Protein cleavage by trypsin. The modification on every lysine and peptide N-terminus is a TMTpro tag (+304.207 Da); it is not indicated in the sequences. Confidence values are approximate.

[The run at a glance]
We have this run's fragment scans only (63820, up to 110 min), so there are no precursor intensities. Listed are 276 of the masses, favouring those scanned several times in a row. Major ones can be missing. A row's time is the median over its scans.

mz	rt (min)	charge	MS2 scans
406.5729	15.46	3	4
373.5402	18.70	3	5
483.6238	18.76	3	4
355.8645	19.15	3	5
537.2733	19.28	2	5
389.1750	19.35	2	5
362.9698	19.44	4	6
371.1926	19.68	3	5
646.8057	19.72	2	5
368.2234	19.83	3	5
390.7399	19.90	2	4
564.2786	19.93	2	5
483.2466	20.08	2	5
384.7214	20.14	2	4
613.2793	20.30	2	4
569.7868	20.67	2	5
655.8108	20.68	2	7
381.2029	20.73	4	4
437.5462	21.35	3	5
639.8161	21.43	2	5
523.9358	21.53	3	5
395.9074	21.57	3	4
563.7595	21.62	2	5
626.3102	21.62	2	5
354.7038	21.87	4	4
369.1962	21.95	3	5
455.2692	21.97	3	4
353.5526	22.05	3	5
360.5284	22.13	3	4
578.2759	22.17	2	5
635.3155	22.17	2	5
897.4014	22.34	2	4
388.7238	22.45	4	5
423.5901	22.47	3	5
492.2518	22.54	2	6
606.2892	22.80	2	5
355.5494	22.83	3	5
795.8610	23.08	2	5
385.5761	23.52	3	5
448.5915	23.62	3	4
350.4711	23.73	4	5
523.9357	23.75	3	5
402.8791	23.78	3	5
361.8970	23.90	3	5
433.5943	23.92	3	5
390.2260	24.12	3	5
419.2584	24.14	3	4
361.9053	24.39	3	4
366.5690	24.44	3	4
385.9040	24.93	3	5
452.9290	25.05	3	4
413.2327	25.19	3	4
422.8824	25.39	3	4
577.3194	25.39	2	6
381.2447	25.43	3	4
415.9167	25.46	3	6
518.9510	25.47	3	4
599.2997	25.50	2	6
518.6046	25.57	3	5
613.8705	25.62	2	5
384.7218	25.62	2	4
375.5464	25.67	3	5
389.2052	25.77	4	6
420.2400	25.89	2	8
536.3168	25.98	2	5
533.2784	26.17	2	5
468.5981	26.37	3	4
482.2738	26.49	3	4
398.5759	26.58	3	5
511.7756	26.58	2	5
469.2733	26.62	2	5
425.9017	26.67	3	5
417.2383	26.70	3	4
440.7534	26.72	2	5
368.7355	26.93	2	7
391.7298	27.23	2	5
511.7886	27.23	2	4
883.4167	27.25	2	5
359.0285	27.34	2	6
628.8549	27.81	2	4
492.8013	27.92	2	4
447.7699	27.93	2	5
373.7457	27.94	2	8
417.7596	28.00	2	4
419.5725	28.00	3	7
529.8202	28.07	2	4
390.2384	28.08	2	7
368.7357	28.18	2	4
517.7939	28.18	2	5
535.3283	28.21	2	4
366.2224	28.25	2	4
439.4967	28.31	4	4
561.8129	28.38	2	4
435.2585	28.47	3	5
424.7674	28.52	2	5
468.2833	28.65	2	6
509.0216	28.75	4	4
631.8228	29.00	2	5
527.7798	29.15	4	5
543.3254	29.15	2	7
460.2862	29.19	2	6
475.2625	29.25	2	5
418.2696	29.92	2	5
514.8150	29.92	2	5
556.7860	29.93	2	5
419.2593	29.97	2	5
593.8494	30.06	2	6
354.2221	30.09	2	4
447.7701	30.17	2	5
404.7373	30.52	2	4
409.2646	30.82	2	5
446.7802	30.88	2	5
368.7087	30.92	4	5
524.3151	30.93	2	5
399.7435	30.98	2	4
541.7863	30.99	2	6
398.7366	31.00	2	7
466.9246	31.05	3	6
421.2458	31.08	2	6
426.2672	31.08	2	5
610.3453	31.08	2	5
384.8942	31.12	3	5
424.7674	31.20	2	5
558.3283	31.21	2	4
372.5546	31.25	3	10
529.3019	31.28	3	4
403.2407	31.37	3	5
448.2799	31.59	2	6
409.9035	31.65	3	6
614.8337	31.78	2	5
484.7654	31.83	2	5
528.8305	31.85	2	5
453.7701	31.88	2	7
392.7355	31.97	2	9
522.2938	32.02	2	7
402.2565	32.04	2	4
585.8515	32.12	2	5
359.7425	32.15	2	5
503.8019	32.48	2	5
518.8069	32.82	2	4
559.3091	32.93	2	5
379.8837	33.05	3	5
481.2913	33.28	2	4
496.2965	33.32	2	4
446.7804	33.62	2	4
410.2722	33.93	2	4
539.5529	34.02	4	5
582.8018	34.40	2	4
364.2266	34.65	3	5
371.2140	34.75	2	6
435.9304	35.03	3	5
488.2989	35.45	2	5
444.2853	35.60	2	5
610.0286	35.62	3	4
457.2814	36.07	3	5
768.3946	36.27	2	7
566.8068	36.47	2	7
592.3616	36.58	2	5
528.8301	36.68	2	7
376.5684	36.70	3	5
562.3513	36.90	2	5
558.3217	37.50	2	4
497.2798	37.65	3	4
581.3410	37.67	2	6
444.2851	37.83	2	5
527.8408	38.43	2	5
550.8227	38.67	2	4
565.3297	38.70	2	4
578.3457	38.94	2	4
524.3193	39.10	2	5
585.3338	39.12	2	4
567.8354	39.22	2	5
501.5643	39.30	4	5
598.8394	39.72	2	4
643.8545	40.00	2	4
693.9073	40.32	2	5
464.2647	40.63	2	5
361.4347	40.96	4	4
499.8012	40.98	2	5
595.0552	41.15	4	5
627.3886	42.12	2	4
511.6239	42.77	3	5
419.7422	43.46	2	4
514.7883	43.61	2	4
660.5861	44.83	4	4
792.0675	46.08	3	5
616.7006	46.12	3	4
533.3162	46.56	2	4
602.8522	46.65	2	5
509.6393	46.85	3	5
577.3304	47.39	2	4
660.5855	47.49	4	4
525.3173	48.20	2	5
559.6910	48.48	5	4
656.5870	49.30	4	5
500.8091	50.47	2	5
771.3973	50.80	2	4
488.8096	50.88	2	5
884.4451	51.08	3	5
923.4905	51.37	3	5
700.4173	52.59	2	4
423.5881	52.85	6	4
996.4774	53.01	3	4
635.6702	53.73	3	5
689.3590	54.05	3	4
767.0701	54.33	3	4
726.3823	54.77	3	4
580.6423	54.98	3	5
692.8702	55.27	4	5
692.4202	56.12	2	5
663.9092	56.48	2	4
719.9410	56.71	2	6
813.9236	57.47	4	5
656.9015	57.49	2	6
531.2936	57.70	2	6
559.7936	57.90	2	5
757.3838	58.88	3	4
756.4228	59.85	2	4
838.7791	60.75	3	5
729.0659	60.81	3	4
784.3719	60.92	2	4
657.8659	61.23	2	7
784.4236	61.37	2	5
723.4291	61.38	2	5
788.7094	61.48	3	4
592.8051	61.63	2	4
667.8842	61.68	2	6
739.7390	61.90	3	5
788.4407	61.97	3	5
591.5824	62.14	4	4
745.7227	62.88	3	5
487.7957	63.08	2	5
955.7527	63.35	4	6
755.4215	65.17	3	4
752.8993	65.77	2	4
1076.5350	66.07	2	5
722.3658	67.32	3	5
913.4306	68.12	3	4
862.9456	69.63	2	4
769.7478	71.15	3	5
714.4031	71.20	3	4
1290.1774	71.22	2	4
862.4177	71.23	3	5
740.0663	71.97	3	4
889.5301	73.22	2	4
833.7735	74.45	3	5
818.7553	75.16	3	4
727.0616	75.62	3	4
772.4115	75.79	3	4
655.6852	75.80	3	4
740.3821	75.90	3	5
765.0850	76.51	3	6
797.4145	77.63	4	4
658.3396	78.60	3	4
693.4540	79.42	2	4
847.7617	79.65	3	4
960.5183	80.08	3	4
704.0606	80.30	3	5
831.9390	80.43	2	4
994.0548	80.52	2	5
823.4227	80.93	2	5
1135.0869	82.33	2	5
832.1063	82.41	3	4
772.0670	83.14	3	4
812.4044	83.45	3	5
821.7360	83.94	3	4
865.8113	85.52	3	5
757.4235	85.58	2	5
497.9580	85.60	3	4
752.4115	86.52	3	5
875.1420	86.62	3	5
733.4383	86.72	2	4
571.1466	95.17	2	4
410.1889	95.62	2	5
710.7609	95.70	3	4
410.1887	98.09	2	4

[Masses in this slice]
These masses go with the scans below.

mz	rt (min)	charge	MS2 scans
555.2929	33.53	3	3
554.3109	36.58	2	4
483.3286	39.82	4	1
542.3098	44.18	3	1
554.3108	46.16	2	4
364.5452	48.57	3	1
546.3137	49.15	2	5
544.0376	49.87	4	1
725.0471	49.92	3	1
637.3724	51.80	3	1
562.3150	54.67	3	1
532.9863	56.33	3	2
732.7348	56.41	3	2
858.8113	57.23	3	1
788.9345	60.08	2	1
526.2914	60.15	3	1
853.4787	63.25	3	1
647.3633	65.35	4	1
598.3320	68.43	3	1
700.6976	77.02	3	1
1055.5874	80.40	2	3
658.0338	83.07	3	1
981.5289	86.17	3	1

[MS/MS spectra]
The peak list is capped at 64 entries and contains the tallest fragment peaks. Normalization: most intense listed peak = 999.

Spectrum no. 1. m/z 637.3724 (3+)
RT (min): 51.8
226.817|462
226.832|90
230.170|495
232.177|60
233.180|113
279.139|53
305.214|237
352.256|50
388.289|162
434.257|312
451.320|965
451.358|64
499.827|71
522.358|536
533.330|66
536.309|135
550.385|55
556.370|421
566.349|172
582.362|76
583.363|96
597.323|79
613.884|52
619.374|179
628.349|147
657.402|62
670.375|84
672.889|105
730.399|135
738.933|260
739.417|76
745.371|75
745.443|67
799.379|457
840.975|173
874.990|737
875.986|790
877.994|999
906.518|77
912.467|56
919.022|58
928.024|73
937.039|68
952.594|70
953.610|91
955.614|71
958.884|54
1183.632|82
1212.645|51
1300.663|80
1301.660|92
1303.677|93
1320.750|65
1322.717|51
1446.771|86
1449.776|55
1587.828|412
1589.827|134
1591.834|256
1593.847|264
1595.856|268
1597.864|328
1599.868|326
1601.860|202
Annotated peaks: y1 +K = 451.320, y2 +D = 566.349, y3^2 +K = 499.827, y4^2 +L = 556.370, y5^2 +D = 613.884, y6^2 +S = 657.402, y7^2 +Y = 738.933, b1 +E = 434.257, b2 +Y = 597.323, b4 +SD = 799.379, b5 +L = 912.467, b6^2 +K = 672.889, b7^2 +D = 730.399, tag ion = 305.214
First choice: EYSDLKDK, probability 0.99

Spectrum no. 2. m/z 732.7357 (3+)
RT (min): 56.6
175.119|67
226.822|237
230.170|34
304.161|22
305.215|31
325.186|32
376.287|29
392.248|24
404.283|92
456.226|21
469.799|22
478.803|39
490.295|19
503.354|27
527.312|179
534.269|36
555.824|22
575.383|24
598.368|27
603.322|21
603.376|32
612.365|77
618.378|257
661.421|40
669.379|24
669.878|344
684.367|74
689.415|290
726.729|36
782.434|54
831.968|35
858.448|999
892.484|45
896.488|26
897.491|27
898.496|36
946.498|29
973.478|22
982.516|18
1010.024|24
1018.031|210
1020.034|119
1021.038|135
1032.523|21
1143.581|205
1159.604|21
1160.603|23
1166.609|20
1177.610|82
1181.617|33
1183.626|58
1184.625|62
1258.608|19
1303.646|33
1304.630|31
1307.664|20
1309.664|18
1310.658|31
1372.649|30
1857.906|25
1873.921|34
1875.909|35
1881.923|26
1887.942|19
Annotated peaks: y1 +R = 175.119, y2 +E = 304.161, y4 +MV = 534.269, y7 +PQV = 858.448, y8 +D = 973.478, y10 +GI = 1143.581, y11 +N(+0.98) = 1258.608, y12 +N = 1372.649, b1 +S = 392.248, b3^2 +KN = 469.799, b4^2 +N(+0.98) = 527.312, b5^2 +G = 555.824, b6^2 +I = 612.365, b7^2 +D = 669.878, b9^2 +PQ = 782.434, b10^2 +V = 831.968, b11^2 +M = 897.491, precursor-H2O^3 = 726.729, int PQV = 325.186, int PQVM = 456.226, tag ion = 305.215
First choice: SKNN(+0.98)GIDPQVMVER, probability 0.99

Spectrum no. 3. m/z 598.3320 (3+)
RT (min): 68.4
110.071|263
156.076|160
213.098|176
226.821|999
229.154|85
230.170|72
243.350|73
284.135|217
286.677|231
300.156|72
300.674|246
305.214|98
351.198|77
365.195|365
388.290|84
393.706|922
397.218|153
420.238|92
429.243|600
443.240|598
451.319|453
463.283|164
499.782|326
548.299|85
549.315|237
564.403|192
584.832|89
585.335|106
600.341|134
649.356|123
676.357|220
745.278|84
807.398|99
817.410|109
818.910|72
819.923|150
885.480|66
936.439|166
Annotated peaks: y1 +H = 156.076, y2 +G = 213.098, y3 +A = 284.135, y4 +I = 397.218, b2 +AS = 463.283, b3 +H = 600.341, b3^2 = 300.674, b4^2 +E = 365.195, b5^2 +G = 393.706, b6 +V = 885.480, b6^2 = 443.240, b7^2 +L = 499.782, b8^2 +V = 549.315, b9^2 +A = 584.832, b10^2 +E = 649.356, int VAE = 300.156, Imm-H = 110.071, tag ion = 305.214, b9^2 iso1 = 585.335
First choice: ASHEGVLVAEVIAGH, probability 0.99

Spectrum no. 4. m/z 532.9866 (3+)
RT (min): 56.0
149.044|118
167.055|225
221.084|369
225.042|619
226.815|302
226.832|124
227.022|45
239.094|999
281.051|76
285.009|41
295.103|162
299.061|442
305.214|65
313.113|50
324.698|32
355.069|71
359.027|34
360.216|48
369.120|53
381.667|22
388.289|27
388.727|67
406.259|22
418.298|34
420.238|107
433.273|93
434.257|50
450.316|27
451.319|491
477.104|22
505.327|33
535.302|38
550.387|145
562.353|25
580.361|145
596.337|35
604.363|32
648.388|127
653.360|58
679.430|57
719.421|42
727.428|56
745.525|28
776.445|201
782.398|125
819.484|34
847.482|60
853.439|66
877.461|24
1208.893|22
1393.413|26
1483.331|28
Annotated peaks: y1 +K = 451.319, y2 +V = 550.387, y3 +E = 679.430, b1 +T = 406.259, b2 +E = 535.302, b3 +L = 648.388, b4 +A = 719.421, b5 +G = 776.445, b6 +A = 847.482, a6 = 819.484, tag ion = 305.214
First choice: TELAGAAEVK, probability 0.99

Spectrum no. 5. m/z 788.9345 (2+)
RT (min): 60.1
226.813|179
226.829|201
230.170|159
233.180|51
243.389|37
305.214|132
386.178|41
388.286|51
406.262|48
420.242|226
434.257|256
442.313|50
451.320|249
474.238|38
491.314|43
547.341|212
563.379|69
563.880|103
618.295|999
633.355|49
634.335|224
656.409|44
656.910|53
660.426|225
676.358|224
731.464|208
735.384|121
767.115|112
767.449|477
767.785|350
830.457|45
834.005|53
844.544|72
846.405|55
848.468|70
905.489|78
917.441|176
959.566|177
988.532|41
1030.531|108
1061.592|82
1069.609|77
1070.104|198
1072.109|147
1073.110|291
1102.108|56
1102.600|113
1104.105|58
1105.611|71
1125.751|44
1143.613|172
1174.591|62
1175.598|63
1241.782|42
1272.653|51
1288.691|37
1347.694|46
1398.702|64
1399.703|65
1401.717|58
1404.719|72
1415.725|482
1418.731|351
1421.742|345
Annotated peaks: y4 = 474.238, y6 +GS = 618.295, y8 +ID = 846.405, y9 +A = 917.441, y10 +I = 1030.531, y11 +L = 1143.613, b1 +E = 434.257, b2 +L = 547.341, b3 +I = 660.426, b4 +A = 731.464, b5 +I = 844.544, b6 +D = 959.566, b10 = 1288.691, y3-NH3 = 386.178, a1 = 406.262, tag ion = 305.214
First choice: ELIAIDGSANNR, probability 0.99
Probable second peptide in the scan: DVDTLGM(+15.99)ADIEKK/3 at m/z 788.45, with y1 = 451.320, b3 = 634.335, b4 = 735.384, b5 = 848.468, b6 = 905.489, y4 = 1125.751

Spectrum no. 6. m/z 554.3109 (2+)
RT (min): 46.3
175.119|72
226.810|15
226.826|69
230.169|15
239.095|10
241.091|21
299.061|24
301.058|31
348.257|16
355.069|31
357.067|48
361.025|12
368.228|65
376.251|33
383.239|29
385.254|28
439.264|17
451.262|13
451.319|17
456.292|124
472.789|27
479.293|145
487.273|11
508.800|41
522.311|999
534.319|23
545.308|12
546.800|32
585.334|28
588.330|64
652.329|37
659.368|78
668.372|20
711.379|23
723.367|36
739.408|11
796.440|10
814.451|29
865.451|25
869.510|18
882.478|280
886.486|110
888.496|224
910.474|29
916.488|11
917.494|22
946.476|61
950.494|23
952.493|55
Annotated peaks: y1 +R = 175.119, y3 +PL = 385.254, y4 +A = 456.292, y5 +E = 585.334, b1 +A = 376.251, b3 +M(+15.99)E = 652.329, b4 +A = 723.367, y3-NH3 = 368.228, y4-NH3 = 439.264, y6-CH4SO = 668.372, b3-CH4SO = 588.330, b4-CH4SO = 659.368, b6-CH4SO = 869.510, a1 = 348.257, precursor-CH4SO^2 = 522.311, precursor-H2O^2 = 545.308
First choice: AM(+15.99)EAPLR, probability 0.90

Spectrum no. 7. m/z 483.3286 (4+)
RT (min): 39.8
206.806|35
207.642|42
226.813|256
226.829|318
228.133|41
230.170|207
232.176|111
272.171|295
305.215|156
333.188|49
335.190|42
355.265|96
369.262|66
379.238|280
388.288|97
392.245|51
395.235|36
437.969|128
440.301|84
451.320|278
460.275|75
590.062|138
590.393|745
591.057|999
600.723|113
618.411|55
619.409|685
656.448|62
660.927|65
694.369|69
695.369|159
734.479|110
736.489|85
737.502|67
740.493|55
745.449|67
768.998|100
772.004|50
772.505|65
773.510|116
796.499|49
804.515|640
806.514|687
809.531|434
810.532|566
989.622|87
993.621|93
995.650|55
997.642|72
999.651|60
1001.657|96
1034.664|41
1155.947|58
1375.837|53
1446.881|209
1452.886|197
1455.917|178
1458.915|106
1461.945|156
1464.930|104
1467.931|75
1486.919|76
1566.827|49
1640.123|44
Annotated peaks: y1 +K = 451.320, y3 +PA = 619.409, b1^2 +K = 369.262, b3^2 +AA = 440.301, b4^2 +K = 656.448, b4^3 = 437.969, b6^2 +PA = 740.493, tag ion = 305.215
First choice: KAAKPAK, probability 0.45

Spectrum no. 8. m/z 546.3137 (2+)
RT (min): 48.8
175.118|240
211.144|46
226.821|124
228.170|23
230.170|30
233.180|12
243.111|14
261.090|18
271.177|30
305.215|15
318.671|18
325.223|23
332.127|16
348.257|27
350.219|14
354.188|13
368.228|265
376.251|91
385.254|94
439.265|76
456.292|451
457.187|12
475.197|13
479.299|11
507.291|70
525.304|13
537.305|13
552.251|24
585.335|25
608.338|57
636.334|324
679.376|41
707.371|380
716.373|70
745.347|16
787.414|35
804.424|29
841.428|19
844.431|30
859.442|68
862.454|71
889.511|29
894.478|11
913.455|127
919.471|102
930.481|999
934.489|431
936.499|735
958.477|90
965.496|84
Relative to scan 6, this peptide measures about 15.99 Da lighter. The peaks in common include scan 6's b1, y1, y3, y4 and y5. Moved by the same mass: scan 6's b3 to 636.334, b4 to 707.371.
Annotated peaks: y1 +R = 175.118, y3 +PL = 385.254, y4 +A = 456.292, y5 +E = 585.335, y6 +M = 716.373, b1 +A = 376.251, b2 +M = 507.291, b3 +E = 636.334, b4 +A = 707.371, b5 +P = 804.424, y2-NH3 = 271.177, y3-NH3 = 368.228, y4-NH3 = 439.265, a1 = 348.257, a2 = 479.299, a3 = 608.338, a4 = 679.376, precursor-H2O^2 = 537.305, int PL = 211.144, int ME = 261.090, int MEA = 332.127, tag ion = 305.215
First choice: AMEAPLR, probability 0.99

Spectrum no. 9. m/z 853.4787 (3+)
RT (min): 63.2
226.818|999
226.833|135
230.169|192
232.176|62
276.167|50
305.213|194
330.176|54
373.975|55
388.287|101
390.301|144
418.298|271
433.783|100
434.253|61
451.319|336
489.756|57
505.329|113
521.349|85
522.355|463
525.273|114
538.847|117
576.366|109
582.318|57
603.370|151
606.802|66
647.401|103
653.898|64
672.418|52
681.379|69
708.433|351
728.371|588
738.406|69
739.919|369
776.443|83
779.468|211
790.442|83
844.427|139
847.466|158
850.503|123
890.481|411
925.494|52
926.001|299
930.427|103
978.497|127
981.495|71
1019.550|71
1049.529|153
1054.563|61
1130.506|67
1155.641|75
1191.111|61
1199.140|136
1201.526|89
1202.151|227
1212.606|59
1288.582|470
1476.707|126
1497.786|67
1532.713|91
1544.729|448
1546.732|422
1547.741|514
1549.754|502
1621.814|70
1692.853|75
Annotated peaks: y1 +K = 451.319, y2 +A = 522.355, y3 +W = 708.433, y4 +A = 779.468, y5 +A = 850.503, y13 = 1692.853, b1 +E = 434.253, b2^2 +K = 433.783, b4^2 +PL = 538.847, b5^2 +E = 603.370, b6^2 +T = 653.898, b8^2 +GD = 739.919, b9^2 +T = 790.442, b11^2 +EA = 890.481, b12^2 +A = 926.001, b14^2 +WA = 1054.563, y2-NH3 = 505.329, precursor-H2O^3 = 847.466, tag ion = 305.213
First choice: EKPLETGDTEAAWAK, probability 0.99
Probable second peptide in the scan: ISAAESDAYFATR/2 at m/z 853.44, with y2 = 276.167, b3 = 576.366, b4 = 647.401, y6 = 728.371, b5 = 776.443, y8 = 930.427, b7 = 978.497, y10 = 1130.506, b9 = 1212.606, y12 = 1288.582

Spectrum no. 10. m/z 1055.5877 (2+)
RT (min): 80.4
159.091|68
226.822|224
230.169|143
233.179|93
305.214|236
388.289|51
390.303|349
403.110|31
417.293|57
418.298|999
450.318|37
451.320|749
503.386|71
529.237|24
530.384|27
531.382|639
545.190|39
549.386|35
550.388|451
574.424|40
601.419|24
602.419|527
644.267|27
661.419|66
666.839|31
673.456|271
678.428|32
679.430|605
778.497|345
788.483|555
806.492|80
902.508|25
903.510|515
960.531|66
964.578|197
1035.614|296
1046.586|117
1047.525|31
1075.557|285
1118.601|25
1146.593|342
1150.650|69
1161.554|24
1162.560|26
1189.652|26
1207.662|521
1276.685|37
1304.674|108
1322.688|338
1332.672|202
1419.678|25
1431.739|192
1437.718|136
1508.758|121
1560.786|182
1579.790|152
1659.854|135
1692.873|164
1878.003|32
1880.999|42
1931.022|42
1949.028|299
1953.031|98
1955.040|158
Annotated peaks: y1 +K = 451.320, y2 +V = 550.388, y3 +E = 679.430, y4 +V = 778.497, y5 +W = 964.578, y6 +A = 1035.614, y7 +D = 1150.650, y8 +G = 1207.662, y9 +N(+0.98) = 1322.688, y10 +D = 1437.718, y11 +A = 1508.758, y12 +A = 1579.790, y13 +I = 1692.873, b1 +I = 418.298, b2 +I = 531.382, b3 +A = 602.419, b4 +A = 673.456, b5 +D = 788.483, b6 +N(+0.98) = 903.510, b7 +G = 960.531, b8 +D = 1075.557, b9 +A = 1146.593, b10 +W = 1332.672, b11 +V = 1431.739, b12 +E = 1560.786, b13 +V = 1659.854, y3-H2O = 661.419, y8-H2O = 1189.652, y9-H2O = 1304.674, a1 = 390.303, a2 = 503.386, a3 = 574.424, a9 = 1118.601, precursor-H2O^2 = 1046.586, int DN(+0.98)GD = 403.110, Imm-W = 159.091, tag ion = 305.214
First choice: IIAADN(+0.98)GDAWVEVK, probability 0.99

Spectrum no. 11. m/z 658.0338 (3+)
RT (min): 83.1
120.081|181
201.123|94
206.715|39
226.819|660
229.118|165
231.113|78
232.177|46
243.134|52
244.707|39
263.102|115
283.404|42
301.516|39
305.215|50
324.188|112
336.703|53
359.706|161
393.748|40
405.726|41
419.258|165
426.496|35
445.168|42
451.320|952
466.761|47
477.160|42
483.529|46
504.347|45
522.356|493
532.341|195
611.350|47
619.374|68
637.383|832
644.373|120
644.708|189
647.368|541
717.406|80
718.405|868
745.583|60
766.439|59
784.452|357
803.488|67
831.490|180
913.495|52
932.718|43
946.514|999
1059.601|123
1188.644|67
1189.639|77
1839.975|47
Annotated peaks: y1 +K = 451.320, y2 +A = 522.356, y3 +N(+0.98) = 637.383, y4 +F = 784.452, y5 +E = 913.495, b1 +N = 419.258, b2 +L = 532.341, b3 +D = 647.368, b4 +A = 718.405, b5 +L = 831.490, b6 +D = 946.514, b7 +L = 1059.601, b8 +E = 1188.644, y4-H2O = 766.439, a2 = 504.347, a3 = 619.374, int LD-CO = 201.123, int LD = 229.118, int LE = 243.134, int FN(+0.98) = 263.102, Imm-F = 120.081, tag ion = 305.215, b8 iso1 = 1189.639
First choice: NLDALDLEFN(+0.98)AK, probability 0.99

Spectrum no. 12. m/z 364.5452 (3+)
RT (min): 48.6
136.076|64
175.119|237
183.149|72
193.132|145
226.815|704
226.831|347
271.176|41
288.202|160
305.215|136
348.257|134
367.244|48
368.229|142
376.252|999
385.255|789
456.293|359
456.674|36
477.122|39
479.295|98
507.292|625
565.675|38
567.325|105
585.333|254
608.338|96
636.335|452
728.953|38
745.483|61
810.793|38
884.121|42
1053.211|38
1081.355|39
The same neutral mass as scan 8, at another charge and at about the same time. Recurring here: that scan's b1, b2, b3, y1, y3, y4 and y5.
Annotated peaks: y1 +R = 175.119, y2 +L = 288.202, y3 +P = 385.255, y3^2 = 193.132, y4 +A = 456.293, y5 +E = 585.333, b1 +A = 376.252, b2 +M = 507.292, b3 +E = 636.335, y2-NH3 = 271.176, y3-H2O = 367.244, y3-NH3 = 368.229, y5-H2O = 567.325, a1 = 348.257, a2 = 479.295, a3 = 608.338, tag ion = 305.215
First choice: AMEAPLR, probability 0.99

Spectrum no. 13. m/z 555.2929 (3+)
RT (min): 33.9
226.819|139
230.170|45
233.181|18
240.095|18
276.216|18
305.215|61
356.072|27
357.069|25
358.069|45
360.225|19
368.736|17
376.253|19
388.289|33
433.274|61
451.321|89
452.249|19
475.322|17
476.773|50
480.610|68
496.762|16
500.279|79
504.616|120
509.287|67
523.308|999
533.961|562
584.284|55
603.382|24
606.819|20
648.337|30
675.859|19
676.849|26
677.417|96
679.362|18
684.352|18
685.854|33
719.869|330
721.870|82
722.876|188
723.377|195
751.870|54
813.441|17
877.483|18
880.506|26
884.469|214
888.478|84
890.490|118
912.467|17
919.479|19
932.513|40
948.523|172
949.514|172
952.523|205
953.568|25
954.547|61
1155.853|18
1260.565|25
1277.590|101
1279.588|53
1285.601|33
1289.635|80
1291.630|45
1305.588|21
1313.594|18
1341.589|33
Annotated peaks: y1 +K = 451.321, y3^2 +RE = 368.736, y5^2 +SE = 476.773, y7^2 +ME = 606.819, b1 +M(+15.99) = 452.249, y3-NH3^2 = 360.225, b3-CH4SO = 648.337, precursor-CH4SO^3 = 533.961, tag ion = 305.215
First choice: M(+15.99)MESEREK, probability 0.90

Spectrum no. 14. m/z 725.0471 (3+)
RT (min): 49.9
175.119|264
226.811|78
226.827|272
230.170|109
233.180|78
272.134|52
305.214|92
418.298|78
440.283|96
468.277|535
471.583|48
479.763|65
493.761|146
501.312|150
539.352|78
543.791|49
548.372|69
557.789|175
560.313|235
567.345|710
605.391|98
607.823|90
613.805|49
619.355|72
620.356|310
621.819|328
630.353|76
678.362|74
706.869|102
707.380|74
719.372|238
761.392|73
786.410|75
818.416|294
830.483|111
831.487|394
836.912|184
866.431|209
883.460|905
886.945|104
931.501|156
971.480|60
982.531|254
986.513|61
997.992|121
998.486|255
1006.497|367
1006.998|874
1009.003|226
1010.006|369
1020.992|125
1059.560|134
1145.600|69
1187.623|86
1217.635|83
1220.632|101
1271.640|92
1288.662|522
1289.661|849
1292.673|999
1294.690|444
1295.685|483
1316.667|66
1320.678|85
Annotated peaks: y1 +R = 175.119, y4 +VLN = 501.312, y5 +E = 630.353, y6 +M = 761.392, y7 +G = 818.416, y8 +I = 931.501, y9 +Q = 1059.560, y10 +Q = 1187.623, b6 = 986.513, b6^2 = 493.761, b7^2 +Q = 557.789, b8^2 +Q = 621.819, b9^2 +I = 678.362, b10^2 +G = 706.869, b12^2 +ME = 836.912, y2-NH3 = 272.134, precursor-NH3^3 = 719.372, tag ion = 305.214
First choice: GREMAHQQIGMEVLNR, probability 0.99

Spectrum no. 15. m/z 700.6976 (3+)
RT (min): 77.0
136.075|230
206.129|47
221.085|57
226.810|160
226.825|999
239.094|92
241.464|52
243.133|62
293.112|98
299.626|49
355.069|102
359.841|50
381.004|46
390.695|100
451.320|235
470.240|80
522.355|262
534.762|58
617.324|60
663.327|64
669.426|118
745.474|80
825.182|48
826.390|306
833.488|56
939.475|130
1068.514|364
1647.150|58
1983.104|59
Annotated peaks: y1 +K = 451.320, y2 +A = 522.355, y3 +F = 669.426, b3 +NDT(+27.99) = 663.327, b4 +Y = 826.390, b5 +L = 939.475, b6 +E = 1068.514, int LE = 243.133, int T(+27.99)Y = 293.112, Imm-Y = 136.075
First choice: NDT(+27.99)YLEYEAFAK, probability 0.85

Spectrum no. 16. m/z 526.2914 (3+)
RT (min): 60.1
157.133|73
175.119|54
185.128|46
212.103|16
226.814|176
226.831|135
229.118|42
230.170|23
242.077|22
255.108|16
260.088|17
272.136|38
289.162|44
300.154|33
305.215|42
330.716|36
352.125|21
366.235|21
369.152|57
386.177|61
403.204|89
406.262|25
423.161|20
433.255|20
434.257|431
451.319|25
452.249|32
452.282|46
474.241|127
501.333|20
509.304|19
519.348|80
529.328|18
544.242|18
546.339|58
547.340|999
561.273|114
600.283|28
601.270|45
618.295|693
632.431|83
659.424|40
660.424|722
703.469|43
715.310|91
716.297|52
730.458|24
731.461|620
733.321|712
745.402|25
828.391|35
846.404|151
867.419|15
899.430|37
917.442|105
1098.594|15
The same neutral mass as scan 5, at another charge and at about the same time. Shared peaks include scan 5's b1, b2, b3, b4, y4, y6, y8 and y9.
Annotated peaks: y1 +R = 175.119, y2 +N = 289.162, y3 +N = 403.204, y4 +A = 474.241, y5 +S = 561.273, y6 +G = 618.295, y7 +D = 733.321, y8 +I = 846.404, y9 +A = 917.442, b1 +E = 434.257, b2 +L = 547.340, b3 +I = 660.424, b4 +A = 731.461, y2-NH3 = 272.136, y3-NH3 = 386.177, y5-NH3 = 544.242, y6-H2O = 600.283, y6-NH3 = 601.270, y7-H2O = 715.310, y7-NH3 = 716.297, y8-H2O = 828.391, y9-H2O = 899.430, b2-H2O = 529.328, a1 = 406.262, a2 = 519.348, a3 = 632.431, a4 = 703.469, int IA-CO = 157.133, int IA = 185.128, int ID = 229.118, int DGS-H2O = 242.077, int DGS = 260.088, int AID = 300.154, tag ion = 305.215
First choice: ELIAIDGSANNR, probability 0.99

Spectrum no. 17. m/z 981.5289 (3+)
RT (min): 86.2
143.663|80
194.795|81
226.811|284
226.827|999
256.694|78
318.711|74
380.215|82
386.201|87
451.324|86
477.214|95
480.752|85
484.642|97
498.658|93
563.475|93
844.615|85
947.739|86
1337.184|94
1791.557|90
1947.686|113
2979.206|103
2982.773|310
Annotated peaks: no ion series assigned
First choice: no confident match

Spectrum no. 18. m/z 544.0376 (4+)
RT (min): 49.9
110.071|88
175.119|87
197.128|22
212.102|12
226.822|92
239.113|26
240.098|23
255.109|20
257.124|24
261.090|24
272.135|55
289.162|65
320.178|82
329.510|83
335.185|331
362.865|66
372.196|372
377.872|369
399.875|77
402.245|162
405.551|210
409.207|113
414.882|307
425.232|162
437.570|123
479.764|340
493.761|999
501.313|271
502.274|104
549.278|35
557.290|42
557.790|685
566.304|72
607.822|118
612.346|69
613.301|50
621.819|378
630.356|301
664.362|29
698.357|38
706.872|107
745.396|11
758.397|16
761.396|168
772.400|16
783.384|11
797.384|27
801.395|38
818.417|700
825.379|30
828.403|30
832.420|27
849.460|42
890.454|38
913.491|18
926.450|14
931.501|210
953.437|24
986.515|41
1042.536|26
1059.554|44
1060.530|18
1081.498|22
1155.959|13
The same neutral mass as scan 14, at another charge and at about the same time. Recurring here: scan 14's b10^2, y1, y4, y5, y6, y7, y8 and y9.
Annotated peaks: y1 +R = 175.119, y2 +N = 289.162, y3 +L = 402.245, y4 +V = 501.313, y5 +E = 630.356, y6 +M = 761.396, y7 +G = 818.417, y8 +I = 931.501, y9 +Q = 1059.554, y12^2 +AHQ = 698.357, y14^2 +EM = 828.403, b5 = 849.460, b5^2 = 425.232, b6 +H = 986.515, b6^2 = 493.761, b6^3 = 329.510, b7^2 +Q = 557.790, b7^3 = 372.196, b8^2 +Q = 621.819, b8^3 = 414.882, b10^2 +IG = 706.872, y2-NH3 = 272.135, y5-H2O = 612.346, y7-NH3 = 801.395, y8-H2O = 913.491, y9-NH3 = 1042.536, b7-NH3^2 = 549.278, b8-NH3^2 = 613.301, int QQ = 257.124, int EM = 261.090, Imm-H = 110.071
First choice: GREMAHQQIGMEVLNR, probability 0.99

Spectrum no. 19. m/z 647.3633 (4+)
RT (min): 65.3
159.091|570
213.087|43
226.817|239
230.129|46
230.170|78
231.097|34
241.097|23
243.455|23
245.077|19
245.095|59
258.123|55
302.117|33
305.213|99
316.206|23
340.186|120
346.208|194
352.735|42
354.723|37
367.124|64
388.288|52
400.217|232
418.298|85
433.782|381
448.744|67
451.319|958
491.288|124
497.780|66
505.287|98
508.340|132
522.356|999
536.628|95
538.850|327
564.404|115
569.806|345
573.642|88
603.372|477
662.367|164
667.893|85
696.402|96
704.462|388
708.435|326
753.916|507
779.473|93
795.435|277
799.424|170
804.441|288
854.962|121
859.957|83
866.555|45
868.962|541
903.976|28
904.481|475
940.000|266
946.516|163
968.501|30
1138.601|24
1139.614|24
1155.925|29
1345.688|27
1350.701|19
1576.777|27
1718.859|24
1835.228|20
Against scan 9, this peptide measures about 28.01 Da heavier. The peaks in common include that scan's b2^2, b4^2, b5^2, y1, y2, y3 and y4. Moved by the same mass, divided by the ion's charge: scan 9's b6^2 to 667.893, b8^2 to 753.916, b9^2 to 804.441, b11^2 to 904.481, b12^2 to 940.000.
Annotated peaks: y1 +K = 451.319, y2 +A = 522.356, y3 +W = 708.435, y3^2 = 354.723, y4 +A = 779.473, b2 +EK = 866.555, b2^2 = 433.782, b4^2 +PL = 538.850, b5^2 +E = 603.372, b6^2 +T(+27.99) = 667.893, b7^2 +G = 696.402, b8^2 +D = 753.916, b9^2 +T = 804.441, b10^2 +E = 868.962, b11^2 +A = 904.481, b12^2 +A = 940.000, y3-NH3^2 = 346.208, b9-H2O^2 = 795.435, b10-H2O^2 = 859.957, int TE-H2O = 213.087, int AW-CO = 230.129, int TE = 231.097, int AW = 258.123, int PLE = 340.186, Imm-W = 159.091, tag ion = 305.213
First choice: EKPLET(+27.99)GDTEAAWAK, probability 0.90

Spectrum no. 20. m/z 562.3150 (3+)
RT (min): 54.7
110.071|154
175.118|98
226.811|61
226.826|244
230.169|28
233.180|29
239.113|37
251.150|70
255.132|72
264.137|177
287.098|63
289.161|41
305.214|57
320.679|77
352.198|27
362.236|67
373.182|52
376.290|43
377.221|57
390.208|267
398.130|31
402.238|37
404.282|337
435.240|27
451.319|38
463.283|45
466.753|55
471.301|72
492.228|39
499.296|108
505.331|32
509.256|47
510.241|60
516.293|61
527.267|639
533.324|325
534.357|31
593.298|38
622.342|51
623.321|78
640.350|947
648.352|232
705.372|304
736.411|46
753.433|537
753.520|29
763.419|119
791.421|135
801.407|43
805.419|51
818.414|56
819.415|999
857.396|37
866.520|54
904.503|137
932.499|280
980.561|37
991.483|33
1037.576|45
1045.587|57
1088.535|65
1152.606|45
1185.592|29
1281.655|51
Annotated peaks: y1 +R = 175.118, y2 +N = 289.161, y3 +T = 390.208, y4 +H = 527.267, y4^2 = 264.137, y5 +L = 640.350, y5^2 = 320.679, y6 +I = 753.433, y6^2 = 377.221, y7 +I = 866.520, y8 +N = 980.561, y9 +G = 1037.576, y10 +N(+0.98) = 1152.606, y11 +E = 1281.655, b1 +V = 404.282, b2 +E = 533.324, b3 +N(+0.98) = 648.352, b4 +G = 705.372, b5 +N = 819.415, b6 +I = 932.499, b7 +I = 1045.587, y3-NH3 = 373.182, y4-H2O = 509.256, y4-NH3 = 510.241, y4-H2O^2 = 255.132, y5-H2O = 622.342, y5-NH3 = 623.321, y6-NH3 = 736.411, b5-H2O = 801.407, a1 = 376.290, a2 = 505.331, a5 = 791.421, a6 = 904.503, int HT = 239.113, int LH = 251.150, int N(+0.98)GN = 287.098, int LHT = 352.198, Imm-H = 110.071, tag ion = 305.214
First choice: VEN(+0.98)GNIILHTNR, probability 0.99

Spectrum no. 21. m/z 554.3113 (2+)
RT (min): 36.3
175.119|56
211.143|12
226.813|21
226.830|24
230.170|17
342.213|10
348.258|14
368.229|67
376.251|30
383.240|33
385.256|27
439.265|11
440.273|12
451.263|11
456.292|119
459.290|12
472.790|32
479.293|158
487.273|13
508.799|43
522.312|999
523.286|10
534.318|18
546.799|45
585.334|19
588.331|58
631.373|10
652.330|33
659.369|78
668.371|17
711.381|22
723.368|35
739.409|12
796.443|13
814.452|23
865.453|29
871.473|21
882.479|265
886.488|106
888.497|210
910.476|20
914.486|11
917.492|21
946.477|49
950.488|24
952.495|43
The same precursor as scan 6, but 10 min earlier. The peaks in common include scan 6's b1, b3, b4, y1, y3, y4 and y5.
Annotated peaks: y1 +R = 175.119, y3 +PL = 385.256, y4 +A = 456.292, y5 +E = 585.334, b1 +A = 376.251, b2 +M(+15.99) = 523.286, b3 +E = 652.330, b4 +A = 723.368, y3-NH3 = 368.229, y4-NH3 = 439.265, y6-CH4SO = 668.371, b2-CH4SO = 459.290, b3-CH4SO = 588.331, b4-CH4SO = 659.369, a1 = 348.258, precursor-CH4SO^2 = 522.312
First choice: AM(+15.99)EAPLR, probability 0.90

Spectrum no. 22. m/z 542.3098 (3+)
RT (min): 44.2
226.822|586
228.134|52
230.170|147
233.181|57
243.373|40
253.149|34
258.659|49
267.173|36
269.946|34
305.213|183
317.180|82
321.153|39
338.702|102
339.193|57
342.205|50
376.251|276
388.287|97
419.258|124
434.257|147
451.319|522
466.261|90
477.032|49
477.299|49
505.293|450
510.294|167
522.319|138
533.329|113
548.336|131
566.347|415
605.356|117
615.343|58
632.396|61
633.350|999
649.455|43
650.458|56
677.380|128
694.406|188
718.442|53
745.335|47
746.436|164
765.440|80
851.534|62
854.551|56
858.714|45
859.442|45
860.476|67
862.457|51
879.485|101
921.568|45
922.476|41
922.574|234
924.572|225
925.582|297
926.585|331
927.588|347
Annotated peaks: y1 +K = 451.319, y2 +S(+27.99) = 566.347, y3 +Q = 694.406, y4 +A = 765.440, y5 +N = 879.485, b1 +A = 376.251, b2 +E = 505.293, b3 +Q = 633.350, b4 +I = 746.436, b5 +N = 860.476, y2-H2O = 548.336, y3-NH3 = 677.380, y3-H2O^2 = 338.702, y3-NH3^2 = 339.193, y5-NH3 = 862.457, b3-H2O = 615.343, a2 = 477.299, a3 = 605.356, a4 = 718.442, int IN = 228.134, tag ion = 305.213
First choice: AEQINAQS(+27.99)K, probability 0.90

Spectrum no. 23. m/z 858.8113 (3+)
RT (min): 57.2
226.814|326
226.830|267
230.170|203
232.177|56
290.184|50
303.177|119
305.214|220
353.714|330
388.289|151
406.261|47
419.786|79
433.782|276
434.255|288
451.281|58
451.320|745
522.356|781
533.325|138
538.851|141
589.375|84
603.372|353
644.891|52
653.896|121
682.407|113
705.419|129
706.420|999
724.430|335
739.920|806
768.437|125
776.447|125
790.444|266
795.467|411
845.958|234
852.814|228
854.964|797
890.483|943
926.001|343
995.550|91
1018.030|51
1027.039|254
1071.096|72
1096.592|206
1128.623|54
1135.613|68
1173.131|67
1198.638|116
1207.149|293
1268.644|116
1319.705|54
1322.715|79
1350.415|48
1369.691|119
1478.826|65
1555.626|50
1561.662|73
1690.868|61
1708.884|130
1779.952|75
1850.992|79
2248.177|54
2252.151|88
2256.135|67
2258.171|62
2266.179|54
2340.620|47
Against scan 9, this peptide measures about 16.00 Da heavier. Shared peaks include scan 9's b5^2, b6^2, b8^2, b9^2, b11^2, b12^2, y1 and y2. Shifted by that mass: scan 9's y3 to 724.430, y4 to 795.467.
Annotated peaks: y1 +K = 451.320, y2 +A = 522.356, y3 +W(+15.99) = 724.430, y4 +A = 795.467, y6 +EA = 995.550, y7 +T = 1096.592, y9 +GD = 1268.644, y10 +T = 1369.691, y14^2 = 1071.096, b1 +E = 434.255, b2^2 +K = 433.782, b4^2 +PL = 538.851, b5^2 +E = 603.372, b6^2 +T = 653.896, b7^2 +G = 682.407, b8 +D = 1478.826, b8^2 = 739.920, b9^2 +T = 790.444, b10^2 +E = 854.964, b11 +A = 1779.952, b11^2 = 890.483, b12 +A = 1850.992, b12^2 = 926.001, b13^2 +W(+15.99) = 1027.039, y3-H2O = 706.420, y13-H2O = 1690.868, b6-H2O^2 = 644.891, b10-H2O^2 = 845.958, b13-H2O^2 = 1018.030, a1 = 406.261, precursor-H2O^3 = 852.814, tag ion = 305.214
First choice: EKPLETGDTEAAW(+15.99)AK, probability 0.90

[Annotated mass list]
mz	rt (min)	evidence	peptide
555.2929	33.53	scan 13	M(+15.99)MESEREK
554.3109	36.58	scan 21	AM(+15.99)EAPLR
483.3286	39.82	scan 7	KAAKPAK (only a guess)
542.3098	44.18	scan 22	AEQINAQS(+27.99)K
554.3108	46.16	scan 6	AM(+15.99)EAPLR
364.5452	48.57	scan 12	AMEAPLR
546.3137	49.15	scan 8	AMEAPLR
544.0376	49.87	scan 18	GREMAHQQIGMEVLNR
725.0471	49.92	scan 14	GREMAHQQIGMEVLNR
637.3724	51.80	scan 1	EYSDLKDK
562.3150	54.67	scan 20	VEN(+0.98)GNIILHTNR
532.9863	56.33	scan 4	TELAGAAEVK
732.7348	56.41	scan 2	SKNN(+0.98)GIDPQVMVER
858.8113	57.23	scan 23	EKPLETGDTEAAW(+15.99)AK
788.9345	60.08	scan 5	ELIAIDGSANNR
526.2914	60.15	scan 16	ELIAIDGSANNR
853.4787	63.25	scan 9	EKPLETGDTEAAWAK
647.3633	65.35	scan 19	EKPLET(+27.99)GDTEAAWAK
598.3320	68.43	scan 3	ASHEGVLVAEVIAGH
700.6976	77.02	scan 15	NDT(+27.99)YLEYEAFAK
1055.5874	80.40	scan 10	IIAADN(+0.98)GDAWVEVK
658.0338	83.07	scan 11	NLDALDLEFN(+0.98)AK
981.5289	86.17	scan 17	unknown